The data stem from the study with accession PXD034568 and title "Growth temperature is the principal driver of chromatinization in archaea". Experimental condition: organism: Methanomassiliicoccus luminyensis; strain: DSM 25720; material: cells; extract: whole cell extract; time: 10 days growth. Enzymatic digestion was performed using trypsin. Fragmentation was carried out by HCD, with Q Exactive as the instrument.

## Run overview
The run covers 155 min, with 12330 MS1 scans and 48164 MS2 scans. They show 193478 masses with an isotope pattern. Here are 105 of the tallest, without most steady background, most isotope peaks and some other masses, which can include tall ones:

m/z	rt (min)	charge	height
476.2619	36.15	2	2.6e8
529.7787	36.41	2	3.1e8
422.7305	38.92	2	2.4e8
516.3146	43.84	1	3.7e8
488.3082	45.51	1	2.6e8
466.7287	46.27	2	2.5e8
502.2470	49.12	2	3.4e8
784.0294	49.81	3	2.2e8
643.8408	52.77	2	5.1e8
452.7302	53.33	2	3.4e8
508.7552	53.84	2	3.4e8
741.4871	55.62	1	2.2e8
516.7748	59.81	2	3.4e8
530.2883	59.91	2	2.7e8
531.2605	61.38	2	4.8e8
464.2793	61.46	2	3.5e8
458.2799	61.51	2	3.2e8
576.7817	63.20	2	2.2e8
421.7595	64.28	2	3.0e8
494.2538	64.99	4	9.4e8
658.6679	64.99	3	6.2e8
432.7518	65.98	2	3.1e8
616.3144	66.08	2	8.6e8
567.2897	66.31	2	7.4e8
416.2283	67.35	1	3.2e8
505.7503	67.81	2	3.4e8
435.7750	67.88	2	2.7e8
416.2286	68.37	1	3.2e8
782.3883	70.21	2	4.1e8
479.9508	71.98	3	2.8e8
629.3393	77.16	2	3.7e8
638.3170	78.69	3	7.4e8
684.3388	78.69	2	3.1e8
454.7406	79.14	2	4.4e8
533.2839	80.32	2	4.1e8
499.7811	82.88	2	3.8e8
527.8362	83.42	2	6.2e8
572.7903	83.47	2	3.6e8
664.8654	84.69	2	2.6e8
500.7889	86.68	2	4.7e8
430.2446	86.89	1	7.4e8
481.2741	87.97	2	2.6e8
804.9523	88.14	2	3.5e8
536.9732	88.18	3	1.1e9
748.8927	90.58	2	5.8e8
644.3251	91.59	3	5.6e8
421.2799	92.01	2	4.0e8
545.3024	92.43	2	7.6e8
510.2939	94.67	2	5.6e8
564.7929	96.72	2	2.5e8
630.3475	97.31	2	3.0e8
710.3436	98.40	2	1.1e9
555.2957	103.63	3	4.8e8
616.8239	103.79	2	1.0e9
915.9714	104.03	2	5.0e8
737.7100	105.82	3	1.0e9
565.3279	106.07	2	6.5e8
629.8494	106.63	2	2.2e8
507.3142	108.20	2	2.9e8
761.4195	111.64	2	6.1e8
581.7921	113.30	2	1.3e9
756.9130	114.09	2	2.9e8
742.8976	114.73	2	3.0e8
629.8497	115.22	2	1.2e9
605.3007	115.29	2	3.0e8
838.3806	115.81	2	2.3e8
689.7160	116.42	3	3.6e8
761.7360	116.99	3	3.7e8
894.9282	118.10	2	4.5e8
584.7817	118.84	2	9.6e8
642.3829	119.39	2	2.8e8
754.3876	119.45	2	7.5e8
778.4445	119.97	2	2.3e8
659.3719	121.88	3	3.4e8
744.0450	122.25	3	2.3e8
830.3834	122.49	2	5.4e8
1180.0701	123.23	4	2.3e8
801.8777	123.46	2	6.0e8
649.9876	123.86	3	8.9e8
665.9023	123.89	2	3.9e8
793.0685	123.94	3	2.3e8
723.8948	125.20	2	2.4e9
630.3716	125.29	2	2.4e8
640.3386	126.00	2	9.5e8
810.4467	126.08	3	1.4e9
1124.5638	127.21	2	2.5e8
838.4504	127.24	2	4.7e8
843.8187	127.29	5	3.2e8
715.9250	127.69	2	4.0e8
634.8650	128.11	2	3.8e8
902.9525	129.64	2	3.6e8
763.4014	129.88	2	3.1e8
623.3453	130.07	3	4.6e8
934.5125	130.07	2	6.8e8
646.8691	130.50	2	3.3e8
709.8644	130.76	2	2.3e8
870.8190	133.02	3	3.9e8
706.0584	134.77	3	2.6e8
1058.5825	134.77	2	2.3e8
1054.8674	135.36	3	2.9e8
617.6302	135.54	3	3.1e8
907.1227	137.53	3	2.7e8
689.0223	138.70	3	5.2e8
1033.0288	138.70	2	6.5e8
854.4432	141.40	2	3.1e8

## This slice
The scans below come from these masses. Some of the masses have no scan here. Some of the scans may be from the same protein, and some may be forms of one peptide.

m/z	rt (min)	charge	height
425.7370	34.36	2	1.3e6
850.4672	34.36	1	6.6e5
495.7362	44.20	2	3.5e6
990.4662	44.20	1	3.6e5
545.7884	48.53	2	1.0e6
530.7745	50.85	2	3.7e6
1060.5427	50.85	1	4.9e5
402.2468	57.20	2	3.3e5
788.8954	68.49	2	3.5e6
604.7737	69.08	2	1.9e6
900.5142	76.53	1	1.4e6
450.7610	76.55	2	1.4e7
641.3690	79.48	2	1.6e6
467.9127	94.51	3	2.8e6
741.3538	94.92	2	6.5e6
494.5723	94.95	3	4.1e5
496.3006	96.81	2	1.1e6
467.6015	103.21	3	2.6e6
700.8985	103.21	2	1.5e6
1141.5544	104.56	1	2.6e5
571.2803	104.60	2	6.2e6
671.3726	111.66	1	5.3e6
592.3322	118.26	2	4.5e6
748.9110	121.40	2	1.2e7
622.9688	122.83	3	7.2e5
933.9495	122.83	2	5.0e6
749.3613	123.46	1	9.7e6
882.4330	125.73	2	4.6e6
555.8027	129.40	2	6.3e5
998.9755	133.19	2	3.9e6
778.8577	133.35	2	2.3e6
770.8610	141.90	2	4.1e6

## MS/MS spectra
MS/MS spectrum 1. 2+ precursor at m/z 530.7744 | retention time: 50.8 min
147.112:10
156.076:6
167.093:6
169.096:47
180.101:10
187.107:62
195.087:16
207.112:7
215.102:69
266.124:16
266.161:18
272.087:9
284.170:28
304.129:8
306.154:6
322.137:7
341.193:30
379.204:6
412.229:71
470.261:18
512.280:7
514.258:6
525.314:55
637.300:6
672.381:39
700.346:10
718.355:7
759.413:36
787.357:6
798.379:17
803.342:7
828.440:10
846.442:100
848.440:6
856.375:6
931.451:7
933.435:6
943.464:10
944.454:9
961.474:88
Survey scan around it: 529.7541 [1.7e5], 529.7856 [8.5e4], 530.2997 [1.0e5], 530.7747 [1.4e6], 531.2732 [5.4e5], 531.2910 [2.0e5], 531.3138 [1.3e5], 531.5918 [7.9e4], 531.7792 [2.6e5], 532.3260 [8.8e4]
Interpretation: VDSSFIAGHK
Confidence in the match: 99%
Source protein: IMP cyclohydrolase /phosphoribosylaminoimidazolecarboxamide formyltransferase (MMINT_00450, R9T711, Methanomassiliicoccus intestinalis)
Peaks accounted for:
y1 147.112
GH-CO internal 167.093
a2 187.107
GH internal 195.087
b2 215.102
AGH internal 266.124
y2-H2O 266.161
y2 284.170
SSF-H2O internal 304.129
SSF internal 322.137
y3 341.193
y4 412.229
y5 525.314
y6 672.381
y7 759.413
y8-H2O 828.440
y8 846.442
y9-H2O 943.464
y9 961.474

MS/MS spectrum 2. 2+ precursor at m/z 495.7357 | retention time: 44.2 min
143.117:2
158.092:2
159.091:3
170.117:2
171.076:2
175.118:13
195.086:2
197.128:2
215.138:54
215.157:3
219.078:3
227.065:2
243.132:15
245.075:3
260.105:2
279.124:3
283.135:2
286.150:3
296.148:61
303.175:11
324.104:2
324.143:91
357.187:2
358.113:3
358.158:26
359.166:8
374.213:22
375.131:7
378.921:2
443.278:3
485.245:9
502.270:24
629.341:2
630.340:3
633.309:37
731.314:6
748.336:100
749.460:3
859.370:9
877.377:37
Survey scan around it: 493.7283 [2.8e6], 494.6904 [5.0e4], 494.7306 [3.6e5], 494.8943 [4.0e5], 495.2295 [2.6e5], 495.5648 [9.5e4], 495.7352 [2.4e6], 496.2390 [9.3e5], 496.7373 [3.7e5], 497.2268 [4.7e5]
Interpretation: LEDMQAGAR
Confidence in the match: 99%
Source protein: Cysteine--tRNA ligase (cysS, R9T5K8, Methanomassiliicoccus intestinalis)
Peaks accounted for:
y1-NH3 158.092
y1 175.118
a2 215.138
ED-H2O internal 227.065
b2 243.132
ED internal 245.075
MQ internal 260.105
y3-NH3 286.150
y3 303.175
y4-NH3 357.187
b3 358.158
y4 374.213
DMQ internal 375.131
y5-NH3 485.245
y5 502.270
y6 633.309
y7-NH3 731.314
y7 748.336
y8-H2O 859.370
y8 877.377

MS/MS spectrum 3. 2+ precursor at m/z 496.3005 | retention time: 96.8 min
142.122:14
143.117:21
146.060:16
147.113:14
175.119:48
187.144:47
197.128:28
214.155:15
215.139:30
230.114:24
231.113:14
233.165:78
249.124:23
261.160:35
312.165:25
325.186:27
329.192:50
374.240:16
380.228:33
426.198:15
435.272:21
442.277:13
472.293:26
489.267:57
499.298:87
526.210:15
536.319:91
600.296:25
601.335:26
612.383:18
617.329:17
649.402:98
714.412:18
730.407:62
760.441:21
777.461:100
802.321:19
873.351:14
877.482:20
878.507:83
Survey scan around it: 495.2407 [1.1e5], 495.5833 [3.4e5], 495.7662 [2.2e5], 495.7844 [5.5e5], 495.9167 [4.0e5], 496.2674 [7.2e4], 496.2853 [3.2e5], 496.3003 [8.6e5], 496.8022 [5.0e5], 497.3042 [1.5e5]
Interpretation: ITQITFLR
Confidence in the match: 99%
Source protein: Valine--tRNA ligase (valS, R9TAG7, Methanomassiliicoccus intestinalis)
Peaks accounted for:
y1 175.119
a2 187.144
b2-H2O 197.128
b2 215.139
TQ internal 230.114
TF-H2O internal 231.113
FL-CO internal 233.165
TF internal 249.124
FL internal 261.160
b3-H2O 325.186
y6-H2O++ 380.228
y3 435.272
y4 536.319
y5 649.402
y6-NH3 760.441
y6 777.461
y7 878.507

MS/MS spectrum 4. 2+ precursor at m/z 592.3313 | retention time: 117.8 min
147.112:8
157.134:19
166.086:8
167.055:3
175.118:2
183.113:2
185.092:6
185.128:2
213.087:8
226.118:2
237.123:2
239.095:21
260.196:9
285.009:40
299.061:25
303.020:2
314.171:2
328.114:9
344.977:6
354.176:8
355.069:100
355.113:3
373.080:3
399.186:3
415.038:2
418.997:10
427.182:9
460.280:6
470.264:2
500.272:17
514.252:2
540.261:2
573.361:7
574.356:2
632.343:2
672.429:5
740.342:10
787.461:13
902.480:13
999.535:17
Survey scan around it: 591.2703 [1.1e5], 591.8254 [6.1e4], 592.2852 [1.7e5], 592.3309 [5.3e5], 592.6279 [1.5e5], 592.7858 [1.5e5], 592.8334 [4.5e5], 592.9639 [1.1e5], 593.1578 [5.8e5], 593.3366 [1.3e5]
Interpretation: AIPDDVLAEIK
Confidence in the match: 99%
Source protein: Isocitrate dehydrogenase (NAD(+)) (MMINT_05170, R9T4M9, Methanomassiliicoccus intestinalis)
Peaks accounted for:
y1 147.112
a2 157.134
b2 185.128
y2 260.196
LAE internal 314.171
PDD internal 328.114
PDDV internal 427.182
y4 460.280
y9++ 500.272
y5 573.361
y6 672.429
y7 787.461
y8 902.480
y9 999.535

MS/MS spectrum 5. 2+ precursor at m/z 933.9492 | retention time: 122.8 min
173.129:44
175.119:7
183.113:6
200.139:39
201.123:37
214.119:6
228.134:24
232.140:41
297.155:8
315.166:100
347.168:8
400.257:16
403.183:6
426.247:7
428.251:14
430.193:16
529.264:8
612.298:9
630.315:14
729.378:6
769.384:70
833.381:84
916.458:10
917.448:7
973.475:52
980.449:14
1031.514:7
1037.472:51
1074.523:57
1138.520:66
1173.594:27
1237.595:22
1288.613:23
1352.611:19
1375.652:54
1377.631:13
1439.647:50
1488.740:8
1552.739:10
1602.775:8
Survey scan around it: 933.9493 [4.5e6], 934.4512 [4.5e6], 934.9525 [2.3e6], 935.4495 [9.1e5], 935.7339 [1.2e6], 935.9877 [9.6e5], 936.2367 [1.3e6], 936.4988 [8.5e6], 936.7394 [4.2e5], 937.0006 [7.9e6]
Interpretation: TVNVSDITGFPEM[Oxidation]LDGR
Confidence in the match: 98%
Source protein: IMP cyclohydrolase /phosphoribosylaminoimidazolecarboxamide formyltransferase (MMINT_00450, R9T711, Methanomassiliicoccus intestinalis)
Peaks accounted for:
a2 173.129
y1 175.119
b2-H2O 183.113
b2 201.123
VN internal 214.119
y2 232.140
b3-H2O 297.155
b3 315.166
y3 347.168
b7 729.378
y7-CH4SO 769.384
y7 833.381
y8-CH4SO 916.458
y9-CH4SO 973.475
y8 980.449
y9 1037.472
y10-CH4SO 1074.523
y10 1138.520
y14-CH4SO 1488.740
y14 1552.739
y15-CH4SO 1602.775

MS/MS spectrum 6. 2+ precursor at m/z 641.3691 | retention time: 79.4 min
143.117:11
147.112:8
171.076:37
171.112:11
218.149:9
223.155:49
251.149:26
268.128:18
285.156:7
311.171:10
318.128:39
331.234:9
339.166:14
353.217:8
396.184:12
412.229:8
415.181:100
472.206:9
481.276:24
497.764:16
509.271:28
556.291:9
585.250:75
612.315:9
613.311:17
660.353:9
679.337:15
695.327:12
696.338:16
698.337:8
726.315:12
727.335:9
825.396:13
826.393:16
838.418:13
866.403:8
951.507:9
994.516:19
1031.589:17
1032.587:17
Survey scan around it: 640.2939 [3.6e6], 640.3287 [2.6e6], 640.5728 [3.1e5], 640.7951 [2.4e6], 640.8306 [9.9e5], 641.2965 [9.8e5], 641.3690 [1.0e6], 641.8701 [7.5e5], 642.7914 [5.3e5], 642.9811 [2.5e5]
Interpretation: HIWSNTVILAK
Confidence in the match: 99%
Source protein: IMP cyclohydrolase /phosphoribosylaminoimidazolecarboxamide formyltransferase (MMINT_00450, R9T711, Methanomassiliicoccus intestinalis)
Peaks accounted for:
y1 147.112
y2 218.149
a2 223.155
b2 251.149
y3 331.234
b7 838.418
b8 951.507
y9 1031.589
y9 isotope 1032.587

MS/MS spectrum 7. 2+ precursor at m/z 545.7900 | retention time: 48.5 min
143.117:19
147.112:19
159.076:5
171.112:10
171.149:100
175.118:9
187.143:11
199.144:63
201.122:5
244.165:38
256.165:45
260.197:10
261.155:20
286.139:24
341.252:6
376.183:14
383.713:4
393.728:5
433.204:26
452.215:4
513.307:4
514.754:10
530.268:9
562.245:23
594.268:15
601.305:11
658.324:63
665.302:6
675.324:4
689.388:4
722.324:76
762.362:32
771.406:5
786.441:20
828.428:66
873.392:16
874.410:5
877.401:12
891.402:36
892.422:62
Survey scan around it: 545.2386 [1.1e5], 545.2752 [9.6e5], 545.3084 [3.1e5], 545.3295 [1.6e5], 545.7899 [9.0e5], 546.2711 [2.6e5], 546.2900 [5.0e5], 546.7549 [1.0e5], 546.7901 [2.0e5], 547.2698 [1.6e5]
Interpretation: VVGIGAGQM[Oxidation]SR
Confidence in the match: 99%
Source protein: IMP cyclohydrolase /phosphoribosylaminoimidazolecarboxamide formyltransferase (MMINT_00450, R9T711, Methanomassiliicoccus intestinalis)
Peaks accounted for:
GI-CO internal 143.117
GI internal 171.112
a2 171.149
y1 175.118
b2 199.144
b3 256.165
y5-CH4SO 530.268
y5 594.268
y6-CH4SO 601.305
y7-CH4SO 658.324
y6 665.302
y7 722.324
y8-CH4SO 771.406
y9-CH4SO 828.428
y9-H2O 874.410
y9 892.422

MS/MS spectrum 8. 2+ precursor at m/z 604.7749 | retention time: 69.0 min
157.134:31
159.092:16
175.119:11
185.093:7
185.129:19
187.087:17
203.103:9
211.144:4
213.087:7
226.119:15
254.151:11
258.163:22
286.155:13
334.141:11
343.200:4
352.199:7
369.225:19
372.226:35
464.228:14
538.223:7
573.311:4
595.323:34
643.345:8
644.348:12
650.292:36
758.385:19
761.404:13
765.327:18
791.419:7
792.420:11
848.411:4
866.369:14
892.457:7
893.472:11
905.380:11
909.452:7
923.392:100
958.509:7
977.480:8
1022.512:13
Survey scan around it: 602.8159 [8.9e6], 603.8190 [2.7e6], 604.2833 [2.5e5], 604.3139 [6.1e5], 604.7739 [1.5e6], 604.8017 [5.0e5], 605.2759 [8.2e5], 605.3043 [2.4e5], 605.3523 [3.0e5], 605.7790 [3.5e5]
Interpretation: VWGTDGEAMSR
Confidence in the match: 99%
Source protein: Hydroxymethylglutaryl-CoA synthase (MMINT_15360, R9TBN0, Methanomassiliicoccus intestinalis)
Peaks accounted for:
Imm-W 159.092
y1 175.119
a2 258.163
b2 286.155
y4 464.228
y6 650.292
y7 765.327
y8 866.369
y9-H2O 905.380
y9 923.392

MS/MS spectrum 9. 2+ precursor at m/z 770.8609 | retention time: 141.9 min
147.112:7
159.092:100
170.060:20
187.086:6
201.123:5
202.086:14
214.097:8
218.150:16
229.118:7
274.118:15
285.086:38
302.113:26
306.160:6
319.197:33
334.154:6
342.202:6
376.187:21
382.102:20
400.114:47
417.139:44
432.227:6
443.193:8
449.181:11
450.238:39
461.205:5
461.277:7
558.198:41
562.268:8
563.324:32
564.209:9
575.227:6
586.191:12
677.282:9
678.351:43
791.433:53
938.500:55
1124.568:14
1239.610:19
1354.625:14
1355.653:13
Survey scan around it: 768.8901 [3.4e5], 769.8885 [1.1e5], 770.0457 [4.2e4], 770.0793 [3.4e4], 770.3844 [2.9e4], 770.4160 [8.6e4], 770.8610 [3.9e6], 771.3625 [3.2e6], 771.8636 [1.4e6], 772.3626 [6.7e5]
Interpretation: WDDWFIDIMTAK
Confidence in the match: 99%
Source protein: Isocitrate dehydrogenase (NAD(+)) (MMINT_05170, R9T4M9, Methanomassiliicoccus intestinalis)
Peaks accounted for:
y1 147.112
Imm-W 159.092
y2-NH3 201.123
y2 218.150
ID internal 229.118
a2 274.118
b2 302.113
WF-CO internal 306.160
y3 319.197
WF internal 334.154
IDI internal 342.202
FID internal 376.187
b3 417.139
y4-H2O 432.227
DWF internal 449.181
y4 450.238
DIMT internal 461.205
DWFI internal 562.268
y5 563.324
DDWF internal 564.209
y6 678.351
y7 791.433
y8 938.500
y9 1124.568
y10 1239.610
y11 1354.625

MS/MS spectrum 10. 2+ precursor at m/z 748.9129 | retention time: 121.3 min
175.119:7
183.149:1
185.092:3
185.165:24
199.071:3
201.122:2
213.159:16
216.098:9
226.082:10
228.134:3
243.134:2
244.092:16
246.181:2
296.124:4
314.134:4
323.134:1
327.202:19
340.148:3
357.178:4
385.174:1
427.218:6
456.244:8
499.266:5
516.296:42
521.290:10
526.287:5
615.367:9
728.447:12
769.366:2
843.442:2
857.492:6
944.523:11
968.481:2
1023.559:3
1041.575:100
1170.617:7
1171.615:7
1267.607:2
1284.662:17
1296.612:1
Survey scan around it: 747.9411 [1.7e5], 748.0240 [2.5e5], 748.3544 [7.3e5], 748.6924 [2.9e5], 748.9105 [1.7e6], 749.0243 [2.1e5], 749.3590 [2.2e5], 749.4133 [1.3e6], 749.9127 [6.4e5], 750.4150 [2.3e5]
Interpretation: VINEPSELVPMLR
Confidence in the match: 99%
Source protein: ArsR family transcriptional regulator (A3207_06560, A0A8J8PEA9, Candidatus Methanomassiliicoccus)
Peaks accounted for:
y1 175.119
PS internal 185.092
a2 185.165
b2 213.159
NE-CO internal 216.098
NE-H2O internal 226.082
IN internal 228.134
EL internal 243.134
NE internal 244.092
EPS-H2O internal 296.124
EPS internal 314.134
b3 327.202
INE internal 357.178
PSEL internal 427.218
b4 456.244
y4-NH3 499.266
y4 516.296
y9++ 521.290
PSELV internal 526.287
y5 615.367
y6 728.447
b7 769.366
y7 857.492
y8 944.523
y9-H2O 1023.559
y9 1041.575
y10 1170.617
y10 isotope 1171.615
y11 1284.662

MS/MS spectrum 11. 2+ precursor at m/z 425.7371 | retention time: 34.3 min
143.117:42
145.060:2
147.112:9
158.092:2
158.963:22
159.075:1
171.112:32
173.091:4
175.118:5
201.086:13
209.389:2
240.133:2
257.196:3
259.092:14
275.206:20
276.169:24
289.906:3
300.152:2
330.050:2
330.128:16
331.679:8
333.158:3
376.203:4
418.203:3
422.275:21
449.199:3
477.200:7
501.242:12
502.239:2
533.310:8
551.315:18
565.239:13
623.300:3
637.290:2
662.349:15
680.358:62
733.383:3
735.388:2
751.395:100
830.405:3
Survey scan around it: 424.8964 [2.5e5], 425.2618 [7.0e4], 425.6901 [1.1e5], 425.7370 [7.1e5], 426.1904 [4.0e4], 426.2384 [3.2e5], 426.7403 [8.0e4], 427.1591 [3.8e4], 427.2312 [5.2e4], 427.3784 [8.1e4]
Interpretation: VAEEKFK
Confidence in the match: 95%
Source protein: Chaperone protein DnaJ (dnaJ, R9T8S1, Methanomassiliicoccus intestinalis)
Peaks accounted for:
a2 143.117
y1 147.112
b2 171.112
AE-CO internal 173.091
AE internal 201.086
EE internal 259.092
y2-H2O 276.169
b3 300.152
AEE internal 330.128
y5-H2O++ 331.679
y6++ 376.203
y3 422.275
y4-H2O 533.310
y4 551.315
y5-H2O 662.349
y5 680.358
y6-H2O 733.383
y6 751.395

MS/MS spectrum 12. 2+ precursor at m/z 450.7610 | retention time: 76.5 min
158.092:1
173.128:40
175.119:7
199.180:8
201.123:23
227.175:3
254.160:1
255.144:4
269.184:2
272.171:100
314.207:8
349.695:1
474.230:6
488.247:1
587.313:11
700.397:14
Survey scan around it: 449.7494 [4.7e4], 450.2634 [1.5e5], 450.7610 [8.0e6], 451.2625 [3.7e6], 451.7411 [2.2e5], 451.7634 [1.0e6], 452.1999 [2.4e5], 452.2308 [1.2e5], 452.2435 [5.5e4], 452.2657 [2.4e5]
Interpretation: SLLISDPR
Confidence in the match: 99%
Source protein: Small ribosomal subunit protein uS9 (rps9p, R9T8H6, Methanomassiliicoccus intestinalis)
Peaks accounted for:
y1-NH3 158.092
a2 173.128
y1 175.119
LL-CO internal 199.180
b2 201.123
LL internal 227.175
y2-H2O 254.160
y2-NH3 255.144
y2 272.171
b3 314.207
y4 474.230
y5 587.313
y6 700.397

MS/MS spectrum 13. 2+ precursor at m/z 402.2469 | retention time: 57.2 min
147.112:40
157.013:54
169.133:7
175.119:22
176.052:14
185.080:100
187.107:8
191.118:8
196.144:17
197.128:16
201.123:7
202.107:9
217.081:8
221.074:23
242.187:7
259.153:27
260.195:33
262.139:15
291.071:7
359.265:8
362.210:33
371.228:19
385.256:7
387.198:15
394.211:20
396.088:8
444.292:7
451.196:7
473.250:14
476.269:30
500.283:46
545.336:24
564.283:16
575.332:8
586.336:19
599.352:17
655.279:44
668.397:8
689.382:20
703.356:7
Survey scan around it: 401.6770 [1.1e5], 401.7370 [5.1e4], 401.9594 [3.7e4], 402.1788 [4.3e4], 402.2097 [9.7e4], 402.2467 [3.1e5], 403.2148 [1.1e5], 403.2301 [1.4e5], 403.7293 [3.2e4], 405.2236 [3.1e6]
Interpretation: no peptide assigned

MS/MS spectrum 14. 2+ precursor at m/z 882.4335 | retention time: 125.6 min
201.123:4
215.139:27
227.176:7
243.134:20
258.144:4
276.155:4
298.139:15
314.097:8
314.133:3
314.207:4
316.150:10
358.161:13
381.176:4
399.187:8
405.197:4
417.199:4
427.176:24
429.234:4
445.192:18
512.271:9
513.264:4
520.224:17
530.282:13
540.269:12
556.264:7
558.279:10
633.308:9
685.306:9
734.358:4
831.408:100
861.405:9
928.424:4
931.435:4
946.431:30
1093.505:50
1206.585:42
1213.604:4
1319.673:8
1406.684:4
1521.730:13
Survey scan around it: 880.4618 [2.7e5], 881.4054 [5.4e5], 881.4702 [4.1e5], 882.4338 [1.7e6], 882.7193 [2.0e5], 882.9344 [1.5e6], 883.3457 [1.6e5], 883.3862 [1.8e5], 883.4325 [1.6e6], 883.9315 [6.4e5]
Interpretation: IEN[Deamidated]SILFDPTLDEEK
Confidence in the match: 99%
Source protein: Exosome complex component Rrp42 (rrp42, R9T4J8, Methanomassiliicoccus intestinalis)
Peaks accounted for:
SI internal 201.123
a2 215.139
IL internal 227.176
b2 243.134
y2-H2O 258.144
y2 276.155
N[Deamidated]SI-H2O internal 298.139
DPT internal 314.133
SIL internal 314.207
N[Deamidated]SI internal 316.150
b3 358.161
y3 405.197
a4 417.199
N[Deamidated]SIL internal 429.234
b4 445.192
y4 520.224
a5 530.282
b5-H2O 540.269
PTLDE internal 556.264
b5 558.279
y5 633.308
PTLDEE internal 685.306
y6 734.358
y7 831.408
y8-H2O 928.424
y8 946.431
y9 1093.505
y10 1206.585
y11 1319.673
y13 1521.730

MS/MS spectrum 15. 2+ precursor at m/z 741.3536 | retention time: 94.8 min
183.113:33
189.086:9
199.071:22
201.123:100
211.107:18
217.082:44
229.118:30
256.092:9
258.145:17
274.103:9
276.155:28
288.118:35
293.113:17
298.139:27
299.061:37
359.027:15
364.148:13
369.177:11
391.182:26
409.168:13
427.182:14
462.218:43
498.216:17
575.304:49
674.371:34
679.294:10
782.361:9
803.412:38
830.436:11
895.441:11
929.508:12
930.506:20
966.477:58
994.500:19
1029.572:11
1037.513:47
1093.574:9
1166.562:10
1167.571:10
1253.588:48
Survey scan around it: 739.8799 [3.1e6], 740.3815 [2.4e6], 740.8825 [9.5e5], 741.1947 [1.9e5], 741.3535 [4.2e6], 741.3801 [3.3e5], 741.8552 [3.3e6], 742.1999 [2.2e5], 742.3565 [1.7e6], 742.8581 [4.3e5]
Interpretation: EVSEAYEVLADEK
Confidence in the match: 99%
Source protein: Chaperone protein DnaJ (dnaJ, R9T8S1, Methanomassiliicoccus intestinalis)
Peaks accounted for:
SE-CO internal 189.086
SE-H2O internal 199.071
a2 201.123
b2-H2O 211.107
SE internal 217.082
b2 229.118
y2-H2O 258.145
y2 276.155
SEA internal 288.118
YE internal 293.113
b3-H2O 298.139
EAY internal 364.148
y3 391.182
b4-H2O 427.182
y4 462.218
b5-H2O 498.216
y5 575.304
y6 674.371
b6 679.294
y7 803.412
y8 966.477
y9 1037.513
y10 1166.562
y10 isotope 1167.571
y11 1253.588

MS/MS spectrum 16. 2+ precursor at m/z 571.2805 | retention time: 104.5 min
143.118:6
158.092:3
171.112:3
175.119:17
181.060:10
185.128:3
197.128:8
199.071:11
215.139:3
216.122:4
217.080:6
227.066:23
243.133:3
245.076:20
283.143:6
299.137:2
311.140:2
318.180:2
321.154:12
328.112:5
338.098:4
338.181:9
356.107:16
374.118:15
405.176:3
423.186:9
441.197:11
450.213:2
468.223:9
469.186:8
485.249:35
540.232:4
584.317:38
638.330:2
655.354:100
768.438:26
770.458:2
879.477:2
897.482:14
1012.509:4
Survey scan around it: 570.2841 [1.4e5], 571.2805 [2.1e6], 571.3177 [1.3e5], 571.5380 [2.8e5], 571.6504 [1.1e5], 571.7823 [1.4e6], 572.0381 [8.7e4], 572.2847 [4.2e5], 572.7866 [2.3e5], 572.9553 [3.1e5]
Interpretation: EDEIAVFYR
Confidence in the match: 99%
Source protein: SPFH domain-containing protein (MMINT_13440, R9TB71, Methanomassiliicoccus intestinalis)
Peaks accounted for:
AV-CO internal 143.118
y1-NH3 158.092
AV internal 171.112
y1 175.119
IA internal 185.128
EI-CO internal 215.139
a2 217.080
b2-H2O 227.066
EI internal 243.133
b2 245.076
FY-CO internal 283.143
FY internal 311.140
AVF internal 318.180
y2-NH3 321.154
y2 338.181
b3-H2O 356.107
b3 374.118
y3-NH3 468.223
y3 485.249
b5-H2O 540.232
y4 584.317
y5-NH3 638.330
y5 655.354
y6 768.438
y7-H2O 879.477
y7 897.482
y8 1012.509

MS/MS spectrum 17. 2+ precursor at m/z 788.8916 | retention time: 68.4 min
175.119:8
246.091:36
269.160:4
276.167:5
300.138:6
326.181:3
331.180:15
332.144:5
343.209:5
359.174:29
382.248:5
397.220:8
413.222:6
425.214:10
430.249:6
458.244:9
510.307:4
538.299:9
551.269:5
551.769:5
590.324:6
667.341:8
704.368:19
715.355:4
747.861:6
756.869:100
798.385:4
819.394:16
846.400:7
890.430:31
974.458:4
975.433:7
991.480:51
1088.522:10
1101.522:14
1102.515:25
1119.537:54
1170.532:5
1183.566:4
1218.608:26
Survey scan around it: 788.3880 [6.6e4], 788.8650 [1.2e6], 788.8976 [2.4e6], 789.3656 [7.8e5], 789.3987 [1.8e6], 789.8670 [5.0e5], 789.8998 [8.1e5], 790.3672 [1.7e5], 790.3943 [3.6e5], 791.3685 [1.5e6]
Interpretation: unassigned

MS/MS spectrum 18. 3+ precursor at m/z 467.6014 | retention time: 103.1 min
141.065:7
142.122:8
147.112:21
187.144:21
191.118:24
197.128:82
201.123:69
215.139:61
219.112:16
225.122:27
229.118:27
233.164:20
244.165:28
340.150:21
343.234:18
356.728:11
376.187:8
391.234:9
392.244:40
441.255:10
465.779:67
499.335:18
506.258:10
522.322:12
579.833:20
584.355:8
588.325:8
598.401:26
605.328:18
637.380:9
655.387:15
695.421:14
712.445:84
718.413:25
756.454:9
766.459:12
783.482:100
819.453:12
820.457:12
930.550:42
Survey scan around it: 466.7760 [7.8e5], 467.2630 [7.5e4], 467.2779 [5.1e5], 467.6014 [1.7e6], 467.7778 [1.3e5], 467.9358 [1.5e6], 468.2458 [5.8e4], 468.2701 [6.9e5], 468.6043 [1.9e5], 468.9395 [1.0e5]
Interpretation: ELDLFANVRPVK
Confidence in the match: 99%
Source protein: Isocitrate dehydrogenase (NAD(+)) (MMINT_05170, R9T4M9, Methanomassiliicoccus intestinalis)
Peaks accounted for:
y1 147.112
FA-CO internal 191.118
PV internal 197.128
LD-CO internal 201.123
a2 215.139
FA internal 219.112
b2-H2O 225.122
LD internal 229.118
b3-H2O 340.150
y3 343.234
y6++ 356.728
DLF internal 376.187
y7++ 392.244
ANVR internal 441.255
y8++ 465.779
y4 499.335
y9++ 522.322
y10++ 579.833
y5 598.401
y6-NH3 695.421
y6 712.445
y7-NH3 766.459
y7 783.482
y8 930.550

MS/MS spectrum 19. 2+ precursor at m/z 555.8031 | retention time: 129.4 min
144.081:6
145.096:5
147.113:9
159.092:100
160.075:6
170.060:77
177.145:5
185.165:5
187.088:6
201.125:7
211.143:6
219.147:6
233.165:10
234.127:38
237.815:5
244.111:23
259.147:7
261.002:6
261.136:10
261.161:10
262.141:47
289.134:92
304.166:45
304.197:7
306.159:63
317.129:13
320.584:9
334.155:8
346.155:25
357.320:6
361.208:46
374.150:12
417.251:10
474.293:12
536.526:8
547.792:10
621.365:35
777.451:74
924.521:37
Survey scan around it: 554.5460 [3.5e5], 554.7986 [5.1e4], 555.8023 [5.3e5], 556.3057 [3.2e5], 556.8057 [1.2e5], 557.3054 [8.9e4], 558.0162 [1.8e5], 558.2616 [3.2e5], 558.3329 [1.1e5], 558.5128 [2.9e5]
Interpretation: WFGVFLVDK
Confidence in the match: 99%
Source protein: C/D box methylation guide ribonucleoprotein complex aNOP56 subunit (MMINT_16510, R9TBW8, Methanomassiliicoccus intestinalis)
Peaks accounted for:
y1 147.113
Imm-W 159.092
FL-CO internal 233.165
FL internal 261.161
y2 262.141
FGV internal 304.166
a2 306.159
b2 334.155
y3 361.208
GVFL internal 417.251
y4 474.293
y5 621.365
y7 777.451
y8 924.521

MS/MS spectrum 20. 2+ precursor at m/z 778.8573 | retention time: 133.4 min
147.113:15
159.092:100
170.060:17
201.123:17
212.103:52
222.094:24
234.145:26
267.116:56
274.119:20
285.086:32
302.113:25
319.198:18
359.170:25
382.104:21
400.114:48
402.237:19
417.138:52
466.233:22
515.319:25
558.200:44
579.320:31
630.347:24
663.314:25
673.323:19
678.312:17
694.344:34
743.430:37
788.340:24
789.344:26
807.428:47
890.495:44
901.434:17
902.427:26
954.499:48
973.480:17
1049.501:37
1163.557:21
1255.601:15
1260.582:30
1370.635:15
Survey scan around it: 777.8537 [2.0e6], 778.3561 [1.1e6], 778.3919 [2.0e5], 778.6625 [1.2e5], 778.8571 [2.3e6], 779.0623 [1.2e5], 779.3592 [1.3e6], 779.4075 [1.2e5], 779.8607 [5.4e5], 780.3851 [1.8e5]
Compared with scan 9, the neutral mass is about 15.99 Da heavier. Shared peaks include scan 9's b2, b3, y1 and y3. Moved by the same mass: scan 9's y4 to 466.233, y5 to 579.320, y6 to 694.344, y7 to 807.428, y8 to 954.499.
Interpretation: WDDWFIDIM[Oxidation]TAK
Confidence in the match: 99%
Source protein: Isocitrate dehydrogenase (NAD(+)) (MMINT_05170, R9T4M9, Methanomassiliicoccus intestinalis)
Peaks accounted for:
y1 147.113
Imm-W 159.092
y2-NH3 201.123
a2 274.119
b2 302.113
y3 319.198
y4-CH4SO 402.237
b3 417.138
y4 466.233
y5-CH4SO 515.319
y5 579.320
y6-CH4SO 630.347
y6 694.344
y7-CH4SO 743.430
y7 807.428
y8-CH4SO 890.495
y8 954.499
y10 1255.601
y11 1370.635

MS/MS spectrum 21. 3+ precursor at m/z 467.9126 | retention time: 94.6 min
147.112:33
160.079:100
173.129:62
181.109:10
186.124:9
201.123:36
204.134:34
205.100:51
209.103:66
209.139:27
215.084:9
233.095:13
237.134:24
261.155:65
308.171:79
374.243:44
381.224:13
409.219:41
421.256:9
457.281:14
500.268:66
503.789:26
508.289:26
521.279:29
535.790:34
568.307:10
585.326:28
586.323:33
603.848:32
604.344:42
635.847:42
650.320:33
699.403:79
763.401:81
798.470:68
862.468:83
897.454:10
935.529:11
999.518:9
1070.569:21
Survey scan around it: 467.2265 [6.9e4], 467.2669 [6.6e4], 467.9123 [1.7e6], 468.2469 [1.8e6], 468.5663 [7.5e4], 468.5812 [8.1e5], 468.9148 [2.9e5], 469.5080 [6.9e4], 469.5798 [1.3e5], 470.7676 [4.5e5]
Interpretation: MTVGHILEM[Oxidation]IGGK
Confidence in the match: 99%
Source protein: DNA-directed RNA polymerase subunit beta (TVG1237894, Q979F3, Thermoplasma volcanium)
Peaks accounted for:
y1 147.112
y2-H2O 186.124
y2 204.134
a2 205.100
b2-H2O 215.084
b2 233.095
y3 261.155
GHI internal 308.171
y4 374.243
GHIL internal 421.256
y5-CH4SO 457.281
y10-CH4SO++ 503.789
y5 521.279
y10++ 535.790
y11++ 585.326
y6-CH4SO 586.323
y12-CH4SO++ 603.848
y12-CH4SO++ isotope 604.344
y12++ 635.847
y6 650.320
y7-CH4SO 699.403
y7 763.401
y10 1070.569

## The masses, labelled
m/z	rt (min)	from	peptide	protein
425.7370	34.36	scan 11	VAEEKFK	dnaJ
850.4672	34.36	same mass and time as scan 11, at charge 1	VAEEKFK	dnaJ
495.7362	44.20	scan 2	LEDMQAGAR	cysS
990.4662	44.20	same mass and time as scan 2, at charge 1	LEDMQAGAR	cysS
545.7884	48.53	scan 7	VVGIGAGQM[Oxidation]SR	IMP cyclohydrolase /phosphoribosylaminoimidazolecarboxamide formyltransferase (R9T711)
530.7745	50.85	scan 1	VDSSFIAGHK	IMP cyclohydrolase /phosphoribosylaminoimidazolecarboxamide formyltransferase (R9T711)
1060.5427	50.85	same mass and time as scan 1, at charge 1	VDSSFIAGHK	IMP cyclohydrolase /phosphoribosylaminoimidazolecarboxamide formyltransferase (R9T711)
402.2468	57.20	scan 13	unknown	-
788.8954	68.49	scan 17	unknown	-
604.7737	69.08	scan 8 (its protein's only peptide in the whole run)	VWGTDGEAMSR	Hydroxymethylglutaryl-CoA synthase (R9TBN0) (rests on one peptide)
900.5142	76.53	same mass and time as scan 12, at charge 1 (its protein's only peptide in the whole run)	SLLISDPR	rps9p (rests on one peptide)
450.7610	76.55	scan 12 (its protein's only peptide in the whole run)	SLLISDPR	rps9p (rests on one peptide)
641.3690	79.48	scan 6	HIWSNTVILAK	IMP cyclohydrolase /phosphoribosylaminoimidazolecarboxamide formyltransferase (R9T711)
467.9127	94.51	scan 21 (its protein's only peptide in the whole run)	MTVGHILEM[Oxidation]IGGK	DNA-directed RNA polymerase subunit beta (Q979F3) (rests on one peptide)
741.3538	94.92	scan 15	EVSEAYEVLADEK	dnaJ
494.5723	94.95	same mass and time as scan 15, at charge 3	EVSEAYEVLADEK	dnaJ
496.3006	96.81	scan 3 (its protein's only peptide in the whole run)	ITQITFLR	valS (rests on one peptide)
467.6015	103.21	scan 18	ELDLFANVRPVK	Isocitrate dehydrogenase (NAD(+)) (R9T4M9)
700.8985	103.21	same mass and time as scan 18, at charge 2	ELDLFANVRPVK	Isocitrate dehydrogenase (NAD(+)) (R9T4M9)
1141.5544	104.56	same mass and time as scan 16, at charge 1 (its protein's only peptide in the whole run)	EDEIAVFYR	SPFH domain-containing protein (R9TB71) (rests on one peptide)
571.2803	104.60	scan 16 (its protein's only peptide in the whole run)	EDEIAVFYR	SPFH domain-containing protein (R9TB71) (rests on one peptide)
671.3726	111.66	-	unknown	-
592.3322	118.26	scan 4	AIPDDVLAEIK	Isocitrate dehydrogenase (NAD(+)) (R9T4M9)
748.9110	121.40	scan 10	VINEPSELVPMLR	ArsR family transcriptional regulator (A0A8J8PEA9)
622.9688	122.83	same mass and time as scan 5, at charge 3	TVNVSDITGFPEM[Oxidation]LDGR	IMP cyclohydrolase /phosphoribosylaminoimidazolecarboxamide formyltransferase (R9T711)
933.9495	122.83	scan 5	TVNVSDITGFPEM[Oxidation]LDGR	IMP cyclohydrolase /phosphoribosylaminoimidazolecarboxamide formyltransferase (R9T711)
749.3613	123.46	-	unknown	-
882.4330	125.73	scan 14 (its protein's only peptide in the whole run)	IEN[Deamidated]SILFDPTLDEEK	rrp42 (rests on one peptide)
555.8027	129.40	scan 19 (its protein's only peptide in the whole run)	WFGVFLVDK	C/D box methylation guide ribonucleoprotein complex aNOP56 subunit (R9TBW8) (rests on one peptide)
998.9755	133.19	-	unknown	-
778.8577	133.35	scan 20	WDDWFIDIM[Oxidation]TAK	Isocitrate dehydrogenase (NAD(+)) (R9T4M9)
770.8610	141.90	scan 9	WDDWFIDIMTAK	Isocitrate dehydrogenase (NAD(+)) (R9T4M9)

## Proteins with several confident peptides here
- Scans 1, 5, 6 and 7: 4 peptides of IMP cyclohydrolase /phosphoribosylaminoimidazolecarboxamide formyltransferase (MMINT_00450, R9T711, Methanomassiliicoccus intestinalis). These scans cover residues 48-64, 418-428 and 432-452 of its 518 residues.
- Scans 4, 9, 18 and 20: 3 peptides of Isocitrate dehydrogenase (NAD(+)) (MMINT_05170, R9T4M9, Methanomassiliicoccus intestinalis). These scans cover residues 97-107, 139-150 and 245-256 of its 398 residues.
- Scans 11 and 15: 2 peptides of Chaperone protein DnaJ (dnaJ, R9T8S1, Methanomassiliicoccus intestinalis). These scans cover residues 44-63 of its 383 residues.